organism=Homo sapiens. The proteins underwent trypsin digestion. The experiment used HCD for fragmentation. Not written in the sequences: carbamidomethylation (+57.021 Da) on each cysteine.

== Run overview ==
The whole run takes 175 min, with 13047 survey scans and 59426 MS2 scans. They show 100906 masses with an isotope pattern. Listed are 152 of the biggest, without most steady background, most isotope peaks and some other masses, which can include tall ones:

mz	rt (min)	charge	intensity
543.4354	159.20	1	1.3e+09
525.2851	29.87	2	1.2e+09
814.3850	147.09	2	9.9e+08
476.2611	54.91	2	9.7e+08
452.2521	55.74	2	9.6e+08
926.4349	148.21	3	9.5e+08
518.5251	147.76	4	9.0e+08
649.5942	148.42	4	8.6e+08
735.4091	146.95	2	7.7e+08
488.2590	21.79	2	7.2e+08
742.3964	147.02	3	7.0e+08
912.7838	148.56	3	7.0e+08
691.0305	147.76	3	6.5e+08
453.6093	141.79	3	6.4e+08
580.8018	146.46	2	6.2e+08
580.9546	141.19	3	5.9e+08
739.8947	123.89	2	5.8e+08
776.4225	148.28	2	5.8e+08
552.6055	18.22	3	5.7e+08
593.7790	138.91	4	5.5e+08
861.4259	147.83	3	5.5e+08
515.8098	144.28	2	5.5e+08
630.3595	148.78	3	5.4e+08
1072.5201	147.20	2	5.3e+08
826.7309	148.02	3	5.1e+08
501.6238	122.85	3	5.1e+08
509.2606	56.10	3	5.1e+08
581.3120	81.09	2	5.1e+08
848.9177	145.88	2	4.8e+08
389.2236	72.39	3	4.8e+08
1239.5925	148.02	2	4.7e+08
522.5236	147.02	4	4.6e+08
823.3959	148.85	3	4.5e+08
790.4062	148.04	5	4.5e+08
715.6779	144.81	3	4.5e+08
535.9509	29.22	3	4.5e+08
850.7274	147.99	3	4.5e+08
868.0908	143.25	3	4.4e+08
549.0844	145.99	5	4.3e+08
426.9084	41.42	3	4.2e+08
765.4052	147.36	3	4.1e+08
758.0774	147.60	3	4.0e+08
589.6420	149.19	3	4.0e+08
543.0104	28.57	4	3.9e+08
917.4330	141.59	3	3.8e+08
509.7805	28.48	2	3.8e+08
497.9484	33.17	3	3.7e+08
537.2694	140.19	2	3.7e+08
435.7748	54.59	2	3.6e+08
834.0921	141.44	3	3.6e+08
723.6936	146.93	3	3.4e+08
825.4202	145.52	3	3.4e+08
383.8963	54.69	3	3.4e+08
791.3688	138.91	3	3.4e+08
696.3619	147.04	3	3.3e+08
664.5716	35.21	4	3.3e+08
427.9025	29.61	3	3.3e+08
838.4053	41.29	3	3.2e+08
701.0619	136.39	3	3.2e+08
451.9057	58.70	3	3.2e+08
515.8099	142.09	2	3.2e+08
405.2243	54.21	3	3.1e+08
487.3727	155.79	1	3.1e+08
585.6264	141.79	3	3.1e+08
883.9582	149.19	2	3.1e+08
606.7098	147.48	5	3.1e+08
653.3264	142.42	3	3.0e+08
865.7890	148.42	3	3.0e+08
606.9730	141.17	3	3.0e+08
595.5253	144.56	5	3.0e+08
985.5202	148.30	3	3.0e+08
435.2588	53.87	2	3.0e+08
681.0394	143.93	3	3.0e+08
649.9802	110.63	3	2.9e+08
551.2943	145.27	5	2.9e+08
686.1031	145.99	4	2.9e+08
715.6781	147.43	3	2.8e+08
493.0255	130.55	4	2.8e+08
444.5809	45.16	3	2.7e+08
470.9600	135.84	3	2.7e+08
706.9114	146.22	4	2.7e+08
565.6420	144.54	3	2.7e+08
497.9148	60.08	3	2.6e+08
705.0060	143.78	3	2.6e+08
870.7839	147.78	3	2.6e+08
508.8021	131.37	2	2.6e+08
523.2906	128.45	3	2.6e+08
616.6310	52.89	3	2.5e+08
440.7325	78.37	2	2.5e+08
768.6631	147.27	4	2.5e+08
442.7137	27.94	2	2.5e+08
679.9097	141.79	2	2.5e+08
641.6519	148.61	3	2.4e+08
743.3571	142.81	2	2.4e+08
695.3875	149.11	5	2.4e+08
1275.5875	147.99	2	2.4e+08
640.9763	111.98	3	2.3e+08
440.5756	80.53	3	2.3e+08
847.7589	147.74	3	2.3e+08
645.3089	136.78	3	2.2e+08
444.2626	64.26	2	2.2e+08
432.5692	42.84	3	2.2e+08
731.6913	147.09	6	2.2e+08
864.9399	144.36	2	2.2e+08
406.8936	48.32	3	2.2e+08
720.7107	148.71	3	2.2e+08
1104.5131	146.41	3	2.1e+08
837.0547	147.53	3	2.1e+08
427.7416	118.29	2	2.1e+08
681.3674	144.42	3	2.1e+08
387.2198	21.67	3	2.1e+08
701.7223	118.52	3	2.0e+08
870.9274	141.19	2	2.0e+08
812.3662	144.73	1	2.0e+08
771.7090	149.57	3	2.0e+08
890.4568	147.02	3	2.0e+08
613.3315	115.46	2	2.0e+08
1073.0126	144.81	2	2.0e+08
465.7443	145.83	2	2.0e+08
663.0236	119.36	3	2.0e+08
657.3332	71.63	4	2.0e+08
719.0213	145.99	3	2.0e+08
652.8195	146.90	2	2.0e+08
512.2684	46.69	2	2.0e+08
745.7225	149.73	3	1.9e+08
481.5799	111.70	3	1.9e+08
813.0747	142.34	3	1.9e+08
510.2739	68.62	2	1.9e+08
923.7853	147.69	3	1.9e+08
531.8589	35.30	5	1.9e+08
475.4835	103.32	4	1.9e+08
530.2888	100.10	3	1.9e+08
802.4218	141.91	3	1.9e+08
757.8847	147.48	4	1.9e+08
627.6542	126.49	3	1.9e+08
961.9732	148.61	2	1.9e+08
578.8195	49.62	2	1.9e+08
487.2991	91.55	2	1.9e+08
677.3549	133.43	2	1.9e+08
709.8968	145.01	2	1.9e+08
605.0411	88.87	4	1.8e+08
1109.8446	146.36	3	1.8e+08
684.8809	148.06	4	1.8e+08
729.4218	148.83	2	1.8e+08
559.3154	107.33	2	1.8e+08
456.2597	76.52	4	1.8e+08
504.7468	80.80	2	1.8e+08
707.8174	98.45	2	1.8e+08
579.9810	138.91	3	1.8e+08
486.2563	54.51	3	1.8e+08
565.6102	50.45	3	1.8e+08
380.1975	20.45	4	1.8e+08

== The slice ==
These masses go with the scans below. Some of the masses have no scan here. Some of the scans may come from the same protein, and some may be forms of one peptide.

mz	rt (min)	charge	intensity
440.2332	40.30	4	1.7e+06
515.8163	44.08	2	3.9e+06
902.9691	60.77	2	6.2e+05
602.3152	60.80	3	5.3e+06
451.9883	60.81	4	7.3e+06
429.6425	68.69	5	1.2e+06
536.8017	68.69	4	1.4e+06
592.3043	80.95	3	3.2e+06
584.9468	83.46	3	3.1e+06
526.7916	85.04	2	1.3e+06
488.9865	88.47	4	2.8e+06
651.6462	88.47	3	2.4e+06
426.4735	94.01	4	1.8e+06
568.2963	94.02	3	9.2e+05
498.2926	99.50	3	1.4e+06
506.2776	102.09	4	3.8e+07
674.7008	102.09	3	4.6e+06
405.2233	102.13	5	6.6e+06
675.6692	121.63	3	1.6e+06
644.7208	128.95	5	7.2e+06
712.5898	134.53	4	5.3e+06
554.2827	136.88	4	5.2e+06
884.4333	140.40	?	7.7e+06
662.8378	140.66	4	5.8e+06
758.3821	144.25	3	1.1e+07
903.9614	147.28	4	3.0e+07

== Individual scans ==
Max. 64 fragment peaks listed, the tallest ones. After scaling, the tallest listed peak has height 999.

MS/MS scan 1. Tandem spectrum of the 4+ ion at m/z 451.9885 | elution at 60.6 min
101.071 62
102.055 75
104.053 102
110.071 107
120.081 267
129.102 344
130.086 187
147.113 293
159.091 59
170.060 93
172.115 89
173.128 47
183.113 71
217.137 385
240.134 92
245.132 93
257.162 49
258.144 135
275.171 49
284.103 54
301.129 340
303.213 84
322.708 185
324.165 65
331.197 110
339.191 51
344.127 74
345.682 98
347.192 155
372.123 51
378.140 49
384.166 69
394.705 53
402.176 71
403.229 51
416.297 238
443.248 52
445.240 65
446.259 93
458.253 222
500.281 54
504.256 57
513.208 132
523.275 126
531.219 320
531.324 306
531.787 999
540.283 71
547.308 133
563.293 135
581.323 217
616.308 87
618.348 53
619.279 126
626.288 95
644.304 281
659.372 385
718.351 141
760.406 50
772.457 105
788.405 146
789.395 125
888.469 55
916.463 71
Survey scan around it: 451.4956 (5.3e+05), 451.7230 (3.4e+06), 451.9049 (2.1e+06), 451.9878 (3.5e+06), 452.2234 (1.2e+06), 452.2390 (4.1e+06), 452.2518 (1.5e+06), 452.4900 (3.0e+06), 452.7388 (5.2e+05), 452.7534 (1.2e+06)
Peak assignments:
immonium Q	101.071
immonium E	102.055
immonium H	110.071
immonium F	120.081
y1-18	129.102
y1-17	130.086
y1	147.113
y2-18	257.162
y2-17	258.144
y2	275.171
b2	301.129
b3-18	384.166
b3	402.176
y3	403.229
int TEIV	443.248
y8^2+	458.253
y4	500.281
b4-18	513.208
y9-17^2+	523.275
b4	531.219
y9^2+	531.787
y10^2+	581.323
a5	616.308
b5-18	626.288
b5	644.304
Rank 1: YHTEIVFARTSPQQK, probability 99%

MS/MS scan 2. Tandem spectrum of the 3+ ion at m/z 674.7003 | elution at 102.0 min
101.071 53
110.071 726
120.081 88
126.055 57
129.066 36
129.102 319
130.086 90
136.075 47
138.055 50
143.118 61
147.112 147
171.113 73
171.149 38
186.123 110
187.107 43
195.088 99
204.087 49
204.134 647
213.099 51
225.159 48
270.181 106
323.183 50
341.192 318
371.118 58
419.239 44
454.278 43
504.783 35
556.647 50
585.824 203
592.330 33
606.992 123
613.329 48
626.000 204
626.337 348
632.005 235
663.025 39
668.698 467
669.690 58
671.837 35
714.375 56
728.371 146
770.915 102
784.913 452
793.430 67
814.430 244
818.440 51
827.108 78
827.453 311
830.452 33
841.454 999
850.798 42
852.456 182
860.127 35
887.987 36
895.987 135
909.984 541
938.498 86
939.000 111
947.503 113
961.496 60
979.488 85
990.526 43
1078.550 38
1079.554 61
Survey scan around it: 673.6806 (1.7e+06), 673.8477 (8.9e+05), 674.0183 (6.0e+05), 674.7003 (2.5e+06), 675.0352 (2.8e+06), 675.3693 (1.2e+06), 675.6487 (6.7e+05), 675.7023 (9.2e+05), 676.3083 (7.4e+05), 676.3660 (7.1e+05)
Peak assignments:
a2	101.071
immonium H	110.071
b2	129.066
y1-18	129.102
y1-17	130.086
y1	147.112
y2-18	186.123
y2-17	187.107
int HG	195.088
y2	204.134
y3-18	323.183
y3	341.192
y4	454.278
b9^2+	504.783
y10^2+	585.824
precursor-18^3+	668.698
b13^2+	728.371
b14^2+	784.913
b15^2+	841.454
b8	852.456
b16^2+	909.984
b17^2+	938.498
y16-17^2+	939.000
Rank 1: GAPERILDRCSSILLHGK, probability 99%

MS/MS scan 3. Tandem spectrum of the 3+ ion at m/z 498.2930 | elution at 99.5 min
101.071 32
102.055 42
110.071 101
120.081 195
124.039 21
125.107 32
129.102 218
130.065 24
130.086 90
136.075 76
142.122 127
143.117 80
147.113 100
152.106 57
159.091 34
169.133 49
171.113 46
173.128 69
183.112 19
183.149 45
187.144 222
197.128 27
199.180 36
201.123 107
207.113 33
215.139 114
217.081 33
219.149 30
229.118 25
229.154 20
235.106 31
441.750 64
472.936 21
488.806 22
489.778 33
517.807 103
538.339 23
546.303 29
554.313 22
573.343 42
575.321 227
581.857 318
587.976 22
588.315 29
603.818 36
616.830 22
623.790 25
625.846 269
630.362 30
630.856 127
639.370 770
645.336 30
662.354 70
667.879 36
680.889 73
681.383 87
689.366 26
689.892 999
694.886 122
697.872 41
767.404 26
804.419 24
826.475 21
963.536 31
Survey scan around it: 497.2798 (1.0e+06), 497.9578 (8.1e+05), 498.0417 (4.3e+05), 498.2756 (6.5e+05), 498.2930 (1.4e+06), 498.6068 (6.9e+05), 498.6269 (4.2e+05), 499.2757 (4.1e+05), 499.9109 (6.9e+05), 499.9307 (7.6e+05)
Peak assignments:
immonium F	120.081
y1-18	129.102
y1-17	130.086
int VA-28	143.117
y1	147.113
int VA	171.113
a2	187.144
b2-18	197.128
y2-17	201.123
int SF-28	207.113
b2	215.139
int TD	217.081
int SF	235.106
y8^2+	488.806
y9^2+	538.339
y10-17^2+	573.343
y10^2+	581.857
y11-18^2+	630.362
y11-17^2+	630.856
y11^2+	639.370
y12-18^2+	680.889
y12-17^2+	681.383
y12^2+	689.892
Rank 1: LTDSVLRSFRVAK selected as M+1, probability 99%

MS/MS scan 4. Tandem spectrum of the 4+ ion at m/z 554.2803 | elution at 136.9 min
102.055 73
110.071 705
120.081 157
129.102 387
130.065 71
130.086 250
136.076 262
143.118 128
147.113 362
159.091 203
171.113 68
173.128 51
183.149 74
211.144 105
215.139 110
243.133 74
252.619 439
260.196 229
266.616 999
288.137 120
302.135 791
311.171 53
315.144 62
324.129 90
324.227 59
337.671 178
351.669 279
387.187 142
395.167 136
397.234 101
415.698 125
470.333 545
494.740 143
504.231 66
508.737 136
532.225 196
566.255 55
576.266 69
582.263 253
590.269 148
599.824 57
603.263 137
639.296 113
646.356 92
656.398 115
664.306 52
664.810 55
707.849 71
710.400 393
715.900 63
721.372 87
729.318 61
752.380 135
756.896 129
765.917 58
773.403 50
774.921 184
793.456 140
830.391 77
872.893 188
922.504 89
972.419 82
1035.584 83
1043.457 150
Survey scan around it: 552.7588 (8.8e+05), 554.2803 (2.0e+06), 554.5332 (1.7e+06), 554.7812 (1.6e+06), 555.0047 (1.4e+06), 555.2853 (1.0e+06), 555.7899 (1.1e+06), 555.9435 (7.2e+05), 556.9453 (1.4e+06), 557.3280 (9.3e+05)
Peak assignments:
immonium E	102.055
immonium H	110.071
y1-18	129.102
y1-17	130.086
immonium Y	136.076
int AV-28	143.118
y1	147.113
immonium W	159.091
int AV	171.113
int PL-28	183.149
int PL	211.144
int LE-28	215.139
int LE	243.133
y2	260.196
b5^2+	266.616
b6^2+	302.135
int AGW	315.144
int HAD	324.129
int PLL	324.227
b7^2+	351.669
b8^2+	387.187
b4	395.167
y7^2+	397.234
b9^2+	415.698
y4	470.333
a5	504.231
b10^2+	508.737
b5	532.225
b16^3+	582.263
b11^2+	590.269
y10^2+	599.824
b6	603.263
y6	656.398
y12^2+	721.372
y13^2+	756.896
y7	793.456
b9	830.391
b16^2+	872.893
y8	922.504
y9	1035.584
Rank 1: HEAGHAVAGWYLEHADPLLK, probability 99%

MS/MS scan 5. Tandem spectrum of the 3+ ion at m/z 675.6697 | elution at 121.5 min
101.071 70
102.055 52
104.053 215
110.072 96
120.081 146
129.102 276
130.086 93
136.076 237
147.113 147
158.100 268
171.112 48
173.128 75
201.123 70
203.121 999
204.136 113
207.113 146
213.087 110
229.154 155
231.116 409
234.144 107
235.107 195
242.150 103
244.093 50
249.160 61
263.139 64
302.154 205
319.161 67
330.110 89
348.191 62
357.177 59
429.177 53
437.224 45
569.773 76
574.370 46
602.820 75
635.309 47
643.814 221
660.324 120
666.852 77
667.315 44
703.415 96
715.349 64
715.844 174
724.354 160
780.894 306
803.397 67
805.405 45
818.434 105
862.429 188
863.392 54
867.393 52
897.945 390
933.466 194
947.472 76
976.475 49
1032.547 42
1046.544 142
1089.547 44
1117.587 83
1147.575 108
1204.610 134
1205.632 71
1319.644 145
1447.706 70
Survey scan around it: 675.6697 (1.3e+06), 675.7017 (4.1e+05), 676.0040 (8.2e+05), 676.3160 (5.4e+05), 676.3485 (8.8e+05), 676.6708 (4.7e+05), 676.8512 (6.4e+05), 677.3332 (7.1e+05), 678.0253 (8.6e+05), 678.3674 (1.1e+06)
Peak assignments:
immonium Q	101.071
immonium E	102.055
immonium M	104.053
y1-18	129.102
y1-17	130.086
immonium Y	136.076
y1	147.113
int VA	171.112
y4-17^2+	201.123
a2	203.121
int AY-28	207.113
b2	231.116
y2	234.144
int AY	235.107
int LQ	242.150
int QD	244.093
b3	302.154
int AYL	348.191
int LQD	357.177
y5	574.370
y12^2+	660.324
y6	703.415
y13-18^2+	715.349
y13-17^2+	715.844
y13^2+	724.354
y14^2+	780.894
y7	818.434
y15^2+	862.429
y16^2+	897.945
y8	933.466
y17^2+	947.472
y9	1046.544
y10	1117.587
y11	1204.610
y12	1319.644
y13	1447.706
Rank 1: MVAYLQDSALDDERLASK, probability 99%

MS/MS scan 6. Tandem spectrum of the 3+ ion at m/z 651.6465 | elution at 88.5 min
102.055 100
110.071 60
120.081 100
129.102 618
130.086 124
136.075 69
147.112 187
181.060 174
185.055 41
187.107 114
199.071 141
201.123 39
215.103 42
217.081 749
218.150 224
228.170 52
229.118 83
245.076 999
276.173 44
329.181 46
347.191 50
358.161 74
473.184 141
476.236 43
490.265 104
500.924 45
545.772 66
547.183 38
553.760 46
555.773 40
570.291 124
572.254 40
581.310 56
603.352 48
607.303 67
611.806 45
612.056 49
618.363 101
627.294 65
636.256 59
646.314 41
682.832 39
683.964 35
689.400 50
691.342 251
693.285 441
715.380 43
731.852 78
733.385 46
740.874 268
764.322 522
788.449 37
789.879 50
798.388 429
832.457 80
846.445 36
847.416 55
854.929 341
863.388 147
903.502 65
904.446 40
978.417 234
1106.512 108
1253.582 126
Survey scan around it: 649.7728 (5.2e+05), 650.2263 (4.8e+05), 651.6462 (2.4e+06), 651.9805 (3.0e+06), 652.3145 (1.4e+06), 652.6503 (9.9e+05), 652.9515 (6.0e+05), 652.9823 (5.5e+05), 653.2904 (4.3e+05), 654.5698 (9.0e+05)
Peak assignments:
immonium E	102.055
immonium F	120.081
y1-18	129.102
y1-17	130.086
y1	147.112
int DV-28	187.107
y2-17	201.123
int DV	215.103
a2	217.081
y2	218.150
int VK	228.170
int ID	229.118
b2	245.076
int KF	276.173
y3-18	329.181
y3	347.191
b3	358.161
b4	473.184
y4	476.236
int DVKF	490.265
b9^2+	545.772
y10^2+	553.760
y15^3+	570.291
b5	572.254
y11^2+	627.294
y12-17^2+	682.832
y12^2+	691.342
y6	693.285
y13^2+	740.874
y7	764.322
y14-17^2+	789.879
y14^2+	798.388
b7	847.416
y15^2+	854.929
y8	863.388
y9	978.417
y10	1106.512
y11	1253.582
Rank 1: DEIDVKFKDVAGCEEAK, probability 99%

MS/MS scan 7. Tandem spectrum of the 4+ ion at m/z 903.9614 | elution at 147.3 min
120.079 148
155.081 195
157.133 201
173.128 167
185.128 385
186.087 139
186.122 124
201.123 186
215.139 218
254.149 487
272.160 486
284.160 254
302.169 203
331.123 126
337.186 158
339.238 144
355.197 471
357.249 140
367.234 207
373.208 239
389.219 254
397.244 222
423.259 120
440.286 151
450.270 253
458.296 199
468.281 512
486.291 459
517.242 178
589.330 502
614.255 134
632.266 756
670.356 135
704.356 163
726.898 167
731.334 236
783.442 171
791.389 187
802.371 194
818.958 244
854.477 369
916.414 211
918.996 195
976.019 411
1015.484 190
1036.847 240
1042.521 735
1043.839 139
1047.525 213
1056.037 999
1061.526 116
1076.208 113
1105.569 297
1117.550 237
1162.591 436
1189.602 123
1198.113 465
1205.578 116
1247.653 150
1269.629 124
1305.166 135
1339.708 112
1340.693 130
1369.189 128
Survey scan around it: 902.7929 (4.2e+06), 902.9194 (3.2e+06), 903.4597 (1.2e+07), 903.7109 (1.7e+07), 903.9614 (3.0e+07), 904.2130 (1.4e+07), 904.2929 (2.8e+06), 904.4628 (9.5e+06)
Peak assignments:
immonium F	120.079
int PG	155.081
a2	157.133
int SL-28	173.128
b2	185.128
int AN	186.087
int SL	201.123
int LT	215.139
b3-18	254.149
b3	272.160
int SLT-18	284.160
int SLT	302.169
int SGAD	331.123
b4-18	367.234
int ASLT	373.208
a5	458.296
b5-18	468.281
b5	486.291
int PGFSGA	517.242
y5	589.330
y12^2+	670.356
y6	704.356
y13^2+	726.898
y14^2+	783.442
y7	791.389
y15^2+	818.958
y16^2+	854.477
y17^2+	918.996
y18^2+	976.019
y30^3+	1042.521
y19-17^2+	1047.525
y19^2+	1056.037
y31^3+	1076.208
y20^2+	1105.569
b12	1117.550
y21^2+	1162.591
y22-17^2+	1189.602
y22^2+	1198.113
y23^2+	1247.653
y24^2+	1305.166
y12	1339.708
y26^2+	1369.189
Rank 1: LASLTPGFSGADVANVCNEAALIAARHLSDSINQK selected as M+2, probability 99%

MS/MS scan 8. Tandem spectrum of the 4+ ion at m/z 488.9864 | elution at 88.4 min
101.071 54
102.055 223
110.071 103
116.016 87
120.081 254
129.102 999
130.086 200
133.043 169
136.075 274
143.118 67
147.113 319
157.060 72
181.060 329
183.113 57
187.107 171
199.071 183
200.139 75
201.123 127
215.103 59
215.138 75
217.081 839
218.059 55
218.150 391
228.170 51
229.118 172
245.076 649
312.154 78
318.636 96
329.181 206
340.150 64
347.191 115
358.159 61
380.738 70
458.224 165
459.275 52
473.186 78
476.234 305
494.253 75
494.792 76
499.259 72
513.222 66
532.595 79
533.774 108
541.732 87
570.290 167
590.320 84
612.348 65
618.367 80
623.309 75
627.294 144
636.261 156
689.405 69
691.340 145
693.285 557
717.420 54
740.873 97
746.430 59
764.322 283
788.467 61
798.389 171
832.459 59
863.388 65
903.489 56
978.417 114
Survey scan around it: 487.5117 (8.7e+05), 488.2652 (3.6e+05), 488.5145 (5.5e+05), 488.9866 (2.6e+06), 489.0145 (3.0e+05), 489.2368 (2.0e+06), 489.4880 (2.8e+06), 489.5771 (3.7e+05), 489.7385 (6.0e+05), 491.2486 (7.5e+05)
Same neutral mass as scan 6, at another charge and at about the same time. Recurring here: scan 6's y7, y8, y9, y11^2+, y12^2+, y13^2+, y14^2+ and y15^3+.
Peak assignments:
immonium E	102.055
immonium F	120.081
y1-18	129.102
y1-17	130.086
immonium C(cam)	133.043
y1	147.113
int DV-28	187.107
y2-18	200.139
y2-17	201.123
int DV	215.103
a2	217.081
int GC	218.059
y2	218.150
int VK	228.170
int ID	229.118
b2	245.076
y5^2+	318.636
y3-18	329.181
b3-18	340.150
y3	347.191
b3	358.159
y4-18	458.224
b4	473.186
y4	476.234
y13^3+	494.253
y14^3+	532.595
y15^3+	570.290
y11^2+	627.294
y5	636.261
y12^2+	691.340
y6	693.285
y13^2+	740.873
y7	764.322
y14^2+	798.389
y8	863.388
y9	978.417
Rank 1: DEIDVKFKDVAGCEEAK, probability 99%

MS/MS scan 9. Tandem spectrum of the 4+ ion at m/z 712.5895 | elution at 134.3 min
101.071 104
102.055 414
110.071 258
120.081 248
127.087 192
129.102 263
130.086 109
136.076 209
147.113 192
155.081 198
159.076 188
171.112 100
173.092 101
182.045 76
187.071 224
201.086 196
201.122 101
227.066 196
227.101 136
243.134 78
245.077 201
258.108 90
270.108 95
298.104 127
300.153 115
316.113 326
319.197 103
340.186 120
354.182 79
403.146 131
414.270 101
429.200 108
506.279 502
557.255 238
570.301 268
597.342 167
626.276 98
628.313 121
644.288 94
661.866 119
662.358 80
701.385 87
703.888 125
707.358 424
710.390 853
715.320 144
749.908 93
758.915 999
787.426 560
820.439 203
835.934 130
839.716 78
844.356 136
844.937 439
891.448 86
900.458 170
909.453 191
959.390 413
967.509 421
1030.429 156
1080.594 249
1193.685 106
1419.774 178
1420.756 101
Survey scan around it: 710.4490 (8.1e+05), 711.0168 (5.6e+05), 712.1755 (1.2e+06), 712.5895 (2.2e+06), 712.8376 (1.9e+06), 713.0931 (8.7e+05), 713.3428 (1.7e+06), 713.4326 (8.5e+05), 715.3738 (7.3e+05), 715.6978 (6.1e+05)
Peak assignments:
immonium Q	101.071
immonium E	102.055
immonium H	110.071
immonium F	120.081
int GP-28	127.087
y1-18	129.102
y1-17	130.086
y1	147.113
int GP	155.081
int SA	159.076
b2	171.112
int TA	173.092
int GE	187.071
int AE	201.086
y2-17	201.122
int ED-18	227.066
int PE	227.101
int EL	243.134
int ED	245.077
int EQ	258.108
int DGP	270.108
int GEE-18	298.104
b3	300.153
int GEE	316.113
y3	319.197
int PEL	340.186
y7^2+	354.182
int SAED	403.146
b4	429.200
y14^3+	506.279
b5	557.255
y6	570.301
y11^2+	597.342
b6-18	626.276
b6	644.288
y12^2+	661.866
y13-18^2+	701.385
y7	707.358
y13^2+	710.390
b7	715.320
y14-18^2+	749.908
y14^2+	758.915
y15^2+	787.426
y8	820.439
y16-18^2+	835.934
y16^2+	844.937
y17-18^2+	900.458
y17^2+	909.453
b9	959.390
y9	967.509
b10	1030.429
y10	1080.594
y11	1193.685
y13	1419.774
Rank 1: IGEEQSAEDAEDGPPELLFIHGGHTAK, probability 99%

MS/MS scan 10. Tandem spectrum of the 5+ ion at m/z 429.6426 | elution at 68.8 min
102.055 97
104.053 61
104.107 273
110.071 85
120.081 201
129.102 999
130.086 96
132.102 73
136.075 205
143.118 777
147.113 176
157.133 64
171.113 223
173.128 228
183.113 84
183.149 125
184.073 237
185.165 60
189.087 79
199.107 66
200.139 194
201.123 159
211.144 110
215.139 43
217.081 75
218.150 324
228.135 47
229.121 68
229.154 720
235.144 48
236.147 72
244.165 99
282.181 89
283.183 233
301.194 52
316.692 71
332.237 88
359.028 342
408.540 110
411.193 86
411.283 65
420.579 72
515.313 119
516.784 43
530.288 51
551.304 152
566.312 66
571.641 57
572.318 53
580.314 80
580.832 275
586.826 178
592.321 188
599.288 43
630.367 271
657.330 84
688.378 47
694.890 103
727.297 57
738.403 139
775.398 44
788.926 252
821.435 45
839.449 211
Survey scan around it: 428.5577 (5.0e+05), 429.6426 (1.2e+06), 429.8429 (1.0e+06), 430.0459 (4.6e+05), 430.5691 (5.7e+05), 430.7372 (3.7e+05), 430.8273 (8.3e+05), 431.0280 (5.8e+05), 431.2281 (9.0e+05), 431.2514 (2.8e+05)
Peak assignments:
immonium E	102.055
immonium M	104.053
y1-18	129.102
y1-17	130.086
a2	143.118
y1	147.113
b2	171.113
y10^3+	420.579
y8^2+	515.313
y9-17^2+	572.318
y9^2+	580.832
y15^3+	592.321
y10^2+	630.367
y11^2+	694.890
y12^2+	738.403
y13^2+	788.926
b15^2+	821.435
y14^2+	839.449
Rank 1: GLAKPTTSEVMLERQRSLK, probability 99%

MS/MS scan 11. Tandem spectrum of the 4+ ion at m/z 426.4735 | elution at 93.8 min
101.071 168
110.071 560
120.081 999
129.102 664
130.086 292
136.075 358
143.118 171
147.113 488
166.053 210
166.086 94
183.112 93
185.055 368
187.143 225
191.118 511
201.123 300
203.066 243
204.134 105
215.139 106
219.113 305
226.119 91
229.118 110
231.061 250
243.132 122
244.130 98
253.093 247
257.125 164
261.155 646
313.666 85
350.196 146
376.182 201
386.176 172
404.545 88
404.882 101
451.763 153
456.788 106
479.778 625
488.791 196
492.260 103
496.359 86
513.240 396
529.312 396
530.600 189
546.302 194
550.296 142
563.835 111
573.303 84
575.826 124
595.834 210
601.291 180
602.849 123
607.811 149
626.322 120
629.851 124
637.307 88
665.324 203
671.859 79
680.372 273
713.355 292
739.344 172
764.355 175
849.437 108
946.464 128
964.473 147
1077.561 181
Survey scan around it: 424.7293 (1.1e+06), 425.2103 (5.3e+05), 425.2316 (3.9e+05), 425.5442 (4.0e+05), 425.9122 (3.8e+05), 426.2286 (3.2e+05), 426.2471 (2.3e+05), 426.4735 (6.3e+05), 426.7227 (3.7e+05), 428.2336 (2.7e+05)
Peak assignments:
immonium H	110.071
y1-18	129.102
y1-17	130.086
immonium Y	136.075
y1	147.113
a2	201.123
b2	229.118
y2-17	244.130
y4^2+	257.125
y2	261.155
y5^2+	313.666
y3	376.182
y12^3+	492.260
y4	513.240
y13^3+	530.600
y9^2+	573.303
y5	626.322
y10^2+	629.851
y11-17^2+	671.859
y11^2+	680.372
y6	713.355
b9	1077.561
Rank 1: IDDTIRYLSLHDNK, probability 99%

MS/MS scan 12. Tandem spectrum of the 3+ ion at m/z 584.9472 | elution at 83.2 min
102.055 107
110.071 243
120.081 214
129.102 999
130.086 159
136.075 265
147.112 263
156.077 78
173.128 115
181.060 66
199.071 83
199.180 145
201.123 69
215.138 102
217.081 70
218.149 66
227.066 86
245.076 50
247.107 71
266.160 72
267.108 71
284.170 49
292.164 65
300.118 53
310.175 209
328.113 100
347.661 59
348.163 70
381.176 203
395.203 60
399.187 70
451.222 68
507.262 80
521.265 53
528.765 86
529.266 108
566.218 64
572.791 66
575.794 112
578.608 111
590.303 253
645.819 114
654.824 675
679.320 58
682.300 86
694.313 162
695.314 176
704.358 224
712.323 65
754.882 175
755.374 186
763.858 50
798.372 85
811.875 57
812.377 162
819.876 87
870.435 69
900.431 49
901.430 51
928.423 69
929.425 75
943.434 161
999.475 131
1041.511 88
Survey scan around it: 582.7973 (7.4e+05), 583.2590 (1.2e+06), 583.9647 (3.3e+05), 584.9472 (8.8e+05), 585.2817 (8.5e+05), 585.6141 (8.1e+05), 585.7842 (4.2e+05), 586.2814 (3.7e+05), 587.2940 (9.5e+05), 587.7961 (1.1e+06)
Peak assignments:
a1	102.055
y1-18	129.102
y1-17	130.086
immonium Y	136.075
y1	147.112
a2	217.081
b2-18	227.066
b2	245.076
y2-18	292.164
y2	310.175
b3-18	328.113
y9^2+	590.303
y10-18^2+	645.819
y10^2+	654.824
y5	682.300
y11^2+	704.358
y12^2+	754.882
Rank 1: EDTVEERVINEEYK, probability 99%

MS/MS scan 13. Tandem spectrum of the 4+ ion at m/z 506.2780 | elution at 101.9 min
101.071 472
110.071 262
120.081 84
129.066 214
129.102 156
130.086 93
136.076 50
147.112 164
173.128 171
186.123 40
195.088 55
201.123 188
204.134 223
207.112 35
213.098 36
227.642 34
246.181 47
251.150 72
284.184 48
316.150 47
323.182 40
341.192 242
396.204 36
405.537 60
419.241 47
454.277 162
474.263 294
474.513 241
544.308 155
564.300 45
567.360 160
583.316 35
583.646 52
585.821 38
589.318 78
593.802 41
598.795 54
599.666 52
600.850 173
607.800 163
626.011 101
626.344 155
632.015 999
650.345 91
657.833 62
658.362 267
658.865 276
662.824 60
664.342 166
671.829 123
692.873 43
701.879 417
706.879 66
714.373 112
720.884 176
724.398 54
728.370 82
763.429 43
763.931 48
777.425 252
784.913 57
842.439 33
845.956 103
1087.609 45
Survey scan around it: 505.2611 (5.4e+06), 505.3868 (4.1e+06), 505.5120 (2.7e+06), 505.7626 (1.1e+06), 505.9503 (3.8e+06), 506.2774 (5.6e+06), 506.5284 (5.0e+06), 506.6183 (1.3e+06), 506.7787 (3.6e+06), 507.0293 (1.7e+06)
Same neutral mass as scan 2, at another charge and at about the same time. Shared peaks include that scan's b2, b13^2+, b14^2+, y1, y2, y3, y4 and y10^2+.
Peak assignments:
a2	101.071
immonium H	110.071
b2	129.066
y1-18	129.102
y1-17	130.086
y1	147.112
int SI-28	173.128
y2-18	186.123
int HG	195.088
int SI	201.123
y2	204.134
y4^2+	227.642
int LH	251.150
y5^2+	284.184
y3-18	323.182
y3	341.192
y8-17^2+	419.241
y4	454.277
y16^4+	474.263
y16^4+ isotope	474.513
y5	567.360
y10^2+	585.821
y15^3+	599.666
y16^3+	632.015
b12-18^2+	662.824
b12^2+	671.829
int PERILD	724.398
b13^2+	728.370
b14^2+	784.913
Rank 1: GAPERILDRCSSILLHGK, probability 99%

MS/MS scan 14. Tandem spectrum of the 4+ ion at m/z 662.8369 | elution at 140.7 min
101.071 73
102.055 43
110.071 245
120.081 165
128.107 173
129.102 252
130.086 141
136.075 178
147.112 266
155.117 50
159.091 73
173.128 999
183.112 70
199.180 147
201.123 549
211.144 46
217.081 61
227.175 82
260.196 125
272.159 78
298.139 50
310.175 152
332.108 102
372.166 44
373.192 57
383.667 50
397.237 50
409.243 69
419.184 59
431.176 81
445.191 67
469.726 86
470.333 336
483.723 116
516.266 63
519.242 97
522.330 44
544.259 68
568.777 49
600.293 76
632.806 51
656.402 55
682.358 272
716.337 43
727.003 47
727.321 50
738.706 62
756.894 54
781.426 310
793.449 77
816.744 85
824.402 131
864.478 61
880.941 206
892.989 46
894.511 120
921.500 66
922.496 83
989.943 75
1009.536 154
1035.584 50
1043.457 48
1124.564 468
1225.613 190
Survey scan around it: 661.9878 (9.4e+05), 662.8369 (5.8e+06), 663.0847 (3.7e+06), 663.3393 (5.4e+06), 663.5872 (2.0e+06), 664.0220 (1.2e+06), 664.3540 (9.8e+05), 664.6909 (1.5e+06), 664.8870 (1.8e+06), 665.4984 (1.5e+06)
Relative to scan 4, this peptide measures about 434.23 Da heavier. Shared peaks include scan 4's y1, y2, y4, y6, y7, y8, y9 and y13^2+. Moved by the same mass, divided by the ion's charge: scan 4's b5^2+ to 483.723 (b9^2+ here), b6^2+ to 519.242 (b10^2+ here), b7^2+ to 568.777 (b11^2+ here), b9^2+ to 632.806 (b13^2+ here), b16^3+ to 727.003 (b20^3+ here).
Peak assignments:
immonium E	102.055
immonium H	110.071
y1-18	129.102
y1-17	130.086
immonium Y	136.075
y1	147.112
immonium W	159.091
a2	173.128
b2-18	183.112
int LL-28	199.180
b2	201.123
int PL	211.144
int LL	227.175
y2	260.196
b3	272.159
int AYH	372.166
y4	470.333
b9^2+	483.723
b10^2+	519.242
b11^2+	568.777
b13^2+	632.806
y6	656.402
b20^3+	727.003
y20^3+	738.706
y13^2+	756.894
y7	793.449
y22^3+	816.744
y8	922.496
y9	1035.584
Rank 1: TVAYHEAGHAVAGWYLEHADPLLK, probability 99%

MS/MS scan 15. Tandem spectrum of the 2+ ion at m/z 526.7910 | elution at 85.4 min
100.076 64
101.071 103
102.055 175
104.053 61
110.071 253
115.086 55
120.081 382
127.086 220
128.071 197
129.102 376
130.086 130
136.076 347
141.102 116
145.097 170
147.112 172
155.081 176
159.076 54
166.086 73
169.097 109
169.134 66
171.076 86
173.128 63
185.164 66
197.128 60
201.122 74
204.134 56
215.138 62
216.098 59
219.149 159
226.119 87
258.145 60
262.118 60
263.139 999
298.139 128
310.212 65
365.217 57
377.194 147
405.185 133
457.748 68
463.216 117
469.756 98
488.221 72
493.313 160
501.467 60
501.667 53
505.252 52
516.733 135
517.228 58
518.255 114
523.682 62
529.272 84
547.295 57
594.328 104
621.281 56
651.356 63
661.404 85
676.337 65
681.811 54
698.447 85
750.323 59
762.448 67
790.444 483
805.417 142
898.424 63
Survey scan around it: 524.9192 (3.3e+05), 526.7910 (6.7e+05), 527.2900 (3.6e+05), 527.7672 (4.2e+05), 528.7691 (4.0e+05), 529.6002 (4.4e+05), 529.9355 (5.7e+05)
Peak assignments:
immonium E	102.055
immonium F	120.081
y1	166.086
y2	263.139
int PAE	298.139
int PAPV	365.217
y4	463.216
b5	493.313
b7	661.404
a8	762.448
b8	790.444
Rank 1: KPAPVPAEPF, probability 99%

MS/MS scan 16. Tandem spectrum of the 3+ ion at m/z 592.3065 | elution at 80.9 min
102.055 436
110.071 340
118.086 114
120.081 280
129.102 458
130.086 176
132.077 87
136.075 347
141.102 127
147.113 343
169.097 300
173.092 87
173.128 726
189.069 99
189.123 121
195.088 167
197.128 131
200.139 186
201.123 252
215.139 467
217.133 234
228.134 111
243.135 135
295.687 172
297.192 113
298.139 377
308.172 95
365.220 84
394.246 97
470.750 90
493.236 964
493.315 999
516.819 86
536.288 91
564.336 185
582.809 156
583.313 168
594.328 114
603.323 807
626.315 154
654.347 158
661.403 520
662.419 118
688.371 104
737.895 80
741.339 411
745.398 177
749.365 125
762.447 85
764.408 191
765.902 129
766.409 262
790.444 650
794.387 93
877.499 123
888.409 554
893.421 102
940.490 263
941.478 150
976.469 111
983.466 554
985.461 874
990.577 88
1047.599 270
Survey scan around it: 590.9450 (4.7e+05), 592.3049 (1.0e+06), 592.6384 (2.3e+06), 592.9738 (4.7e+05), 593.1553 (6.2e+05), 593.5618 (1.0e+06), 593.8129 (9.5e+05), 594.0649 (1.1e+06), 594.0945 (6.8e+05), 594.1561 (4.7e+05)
Relative to scan 15, this peptide measures about 722.33 Da heavier. Recurring here: that scan's b5, b7 and b8. Shifted by that mass: that scan's y1 to 888.409 (y7 here), y2 to 985.461 (y8 here).
Peak assignments:
immonium E	102.055
immonium F	120.081
y1-18	129.102
y1-17	130.086
immonium Y	136.075
y1	147.113
b6^2+	295.687
b3	297.192
int PAE	298.139
int PAPV	365.220
b4	394.246
y8^2+	493.236
b5	493.315
y5	626.315
b7	661.403
y6	741.339
a8	762.447
b8	790.444
y7	888.409
y8	985.461
Rank 1: KPAPVPAEPFDNTTYK, probability 99%

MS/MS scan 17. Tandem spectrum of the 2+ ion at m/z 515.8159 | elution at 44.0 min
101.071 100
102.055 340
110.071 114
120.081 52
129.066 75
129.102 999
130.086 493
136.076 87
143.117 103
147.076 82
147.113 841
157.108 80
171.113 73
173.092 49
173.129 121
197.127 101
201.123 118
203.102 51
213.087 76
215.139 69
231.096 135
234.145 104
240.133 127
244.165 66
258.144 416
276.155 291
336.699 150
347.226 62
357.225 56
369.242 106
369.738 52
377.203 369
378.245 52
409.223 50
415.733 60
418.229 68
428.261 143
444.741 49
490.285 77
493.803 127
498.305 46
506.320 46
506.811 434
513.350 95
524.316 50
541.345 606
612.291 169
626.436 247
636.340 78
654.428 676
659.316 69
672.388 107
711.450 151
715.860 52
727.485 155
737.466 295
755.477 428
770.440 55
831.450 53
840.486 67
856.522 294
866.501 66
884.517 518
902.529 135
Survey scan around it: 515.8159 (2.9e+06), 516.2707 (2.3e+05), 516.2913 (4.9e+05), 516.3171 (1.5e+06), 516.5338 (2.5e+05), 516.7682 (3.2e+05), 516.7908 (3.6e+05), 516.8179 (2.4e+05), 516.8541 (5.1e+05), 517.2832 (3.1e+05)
Peak assignments:
immonium E	102.055
y1-18	129.102
y1-17	130.086
int VA-28	143.117
y1	147.113
int VA	171.113
int TV-28	173.129
int LT-18	197.127
int TV	201.123
int TE-28	203.102
int TE-18	213.087
int LT	215.139
int TE	231.096
y2-18	258.144
y2	276.155
b3	357.225
y3	377.203
b7^2+	378.245
b4	428.261
y4	490.285
precursor-18^2+	506.811
a5	513.350
b5-17	524.316
b5	541.345
a6	626.436
b6	654.428
a7	727.485
b7-18	737.466
b7	755.477
a8	856.522
b8-18	866.501
b8	884.517
Rank 1: RTVALLTEK, probability 99%

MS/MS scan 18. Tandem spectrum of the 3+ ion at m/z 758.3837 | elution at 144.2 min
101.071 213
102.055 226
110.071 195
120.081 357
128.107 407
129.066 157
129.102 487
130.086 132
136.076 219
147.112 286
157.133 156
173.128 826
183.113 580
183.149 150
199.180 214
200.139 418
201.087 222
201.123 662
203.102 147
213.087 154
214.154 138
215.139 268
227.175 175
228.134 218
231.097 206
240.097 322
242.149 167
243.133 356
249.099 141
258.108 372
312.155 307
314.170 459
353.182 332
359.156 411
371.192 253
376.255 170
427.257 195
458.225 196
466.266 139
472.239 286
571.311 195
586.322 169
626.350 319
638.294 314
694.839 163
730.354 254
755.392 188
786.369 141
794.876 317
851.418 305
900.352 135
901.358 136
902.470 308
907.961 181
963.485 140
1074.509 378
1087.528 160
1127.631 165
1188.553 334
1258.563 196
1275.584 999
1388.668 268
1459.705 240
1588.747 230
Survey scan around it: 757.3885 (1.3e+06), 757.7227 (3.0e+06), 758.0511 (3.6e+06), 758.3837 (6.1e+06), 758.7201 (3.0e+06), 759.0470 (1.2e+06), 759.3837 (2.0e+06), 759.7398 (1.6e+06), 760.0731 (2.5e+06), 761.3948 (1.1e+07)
Peak assignments: -
Rank 1: unassigned

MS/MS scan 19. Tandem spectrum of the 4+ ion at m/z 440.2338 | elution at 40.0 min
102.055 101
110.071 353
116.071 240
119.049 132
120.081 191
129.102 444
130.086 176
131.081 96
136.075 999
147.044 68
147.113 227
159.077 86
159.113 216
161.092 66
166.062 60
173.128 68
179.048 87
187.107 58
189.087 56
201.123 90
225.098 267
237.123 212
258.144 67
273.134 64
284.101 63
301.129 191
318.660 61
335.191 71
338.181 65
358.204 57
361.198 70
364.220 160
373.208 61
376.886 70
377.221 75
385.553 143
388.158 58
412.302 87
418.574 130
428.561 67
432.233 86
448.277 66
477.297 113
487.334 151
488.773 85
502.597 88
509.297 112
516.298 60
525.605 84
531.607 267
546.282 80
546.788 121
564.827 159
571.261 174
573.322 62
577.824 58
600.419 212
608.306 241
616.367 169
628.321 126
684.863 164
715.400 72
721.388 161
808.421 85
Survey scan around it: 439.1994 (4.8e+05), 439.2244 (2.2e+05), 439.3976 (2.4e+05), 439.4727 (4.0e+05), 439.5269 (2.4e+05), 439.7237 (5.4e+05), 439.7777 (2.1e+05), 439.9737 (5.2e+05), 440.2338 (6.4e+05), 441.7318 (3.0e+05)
Peak assignments:
immonium E	102.055
immonium H	110.071
y1-18	129.102
y1-17	130.086
immonium Y	136.075
y1	147.113
a2	173.128
y3^2+	187.107
b2	201.123
y2-18	258.144
b4	373.208
b6	573.322
Rank 1: TVATSLQHLRDYPEK, probability 90%

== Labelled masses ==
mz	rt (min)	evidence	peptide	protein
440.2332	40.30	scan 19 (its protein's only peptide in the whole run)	TVATSLQHLRDYPEK	AGPAT4 (rests on one peptide)
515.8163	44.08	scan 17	RTVALLTEK	AFG3L2
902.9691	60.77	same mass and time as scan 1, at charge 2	YHTEIVFARTSPQQK	ATP1A1
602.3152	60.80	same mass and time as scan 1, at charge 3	YHTEIVFARTSPQQK	ATP1A1
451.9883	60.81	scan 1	YHTEIVFARTSPQQK	ATP1A1
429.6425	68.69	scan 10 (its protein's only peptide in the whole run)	GLAKPTTSEVMLERQRSLK	NUAK1 (rests on one peptide)
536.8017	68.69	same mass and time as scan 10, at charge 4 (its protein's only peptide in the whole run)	GLAKPTTSEVMLERQRSLK	NUAK1 (rests on one peptide)
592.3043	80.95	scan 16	KPAPVPAEPFDNTTYK	NDUFV3
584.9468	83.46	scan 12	EDTVEERVINEEYK	RBBP7
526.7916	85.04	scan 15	KPAPVPAEPF	NDUFV3
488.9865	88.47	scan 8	DEIDVKFKDVAGCEEAK	AFG3L2
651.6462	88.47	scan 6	DEIDVKFKDVAGCEEAK	AFG3L2
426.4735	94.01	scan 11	IDDTIRYLSLHDNK	WDR82
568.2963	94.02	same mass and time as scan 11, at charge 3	IDDTIRYLSLHDNK	WDR82
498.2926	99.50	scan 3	LTDSVLRSFRVAK selected as M+1	WDR82
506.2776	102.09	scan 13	GAPERILDRCSSILLHGK	ATP1A1
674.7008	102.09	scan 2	GAPERILDRCSSILLHGK	ATP1A1
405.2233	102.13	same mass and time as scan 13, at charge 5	GAPERILDRCSSILLHGK	ATP1A1
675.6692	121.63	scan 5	MVAYLQDSALDDERLASK	GIGYF2
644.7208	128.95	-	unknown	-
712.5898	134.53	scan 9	IGEEQSAEDAEDGPPELLFIHGGHTAK	RBBP7
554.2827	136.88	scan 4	HEAGHAVAGWYLEHADPLLK	AFG3L2
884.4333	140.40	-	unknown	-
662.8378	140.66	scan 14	TVAYHEAGHAVAGWYLEHADPLLK	AFG3L2
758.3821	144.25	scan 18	unknown	-
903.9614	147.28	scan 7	LASLTPGFSGADVANVCNEAALIAARHLSDSINQK selected as M+2	AFG3L2

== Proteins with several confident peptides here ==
- Scans 1, 2 and 13: 2 peptides of Sodium/potassium-transporting ATPase subunit alpha-1 (ATP1A1, P05023). These scans cover residues 509-526 and 684-698 of its 1023 residues.
- Scans 3 and 11: 2 peptides of WD repeat-containing protein 82 (WDR82, Q6UXN9). These scans cover residues 3-15 and 85-98 of its 313 residues.
- Scans 4, 6, 7, 8, 14 and 17: 5 peptides of Mitochondrial inner membrane m-AAA protease component AFG3L2 (AFG3L2, Q9Y4W6). These scans cover residues 301-317, 509-543, 570-593 and 711-719 of its 797 residues.
- Scans 9 and 12: 2 peptides of Histone-binding protein RBBP7 (RBBP7, Q16576). These scans cover residues 8-21 and 349-375 of its 425 residues.
- Scans 15 and 16: 2 peptides of NADH dehydrogenase [ubiquinone] flavoprotein 3, mitochondrial (NDUFV3, P56181). These scans cover residues 57-72 of its 108 residues.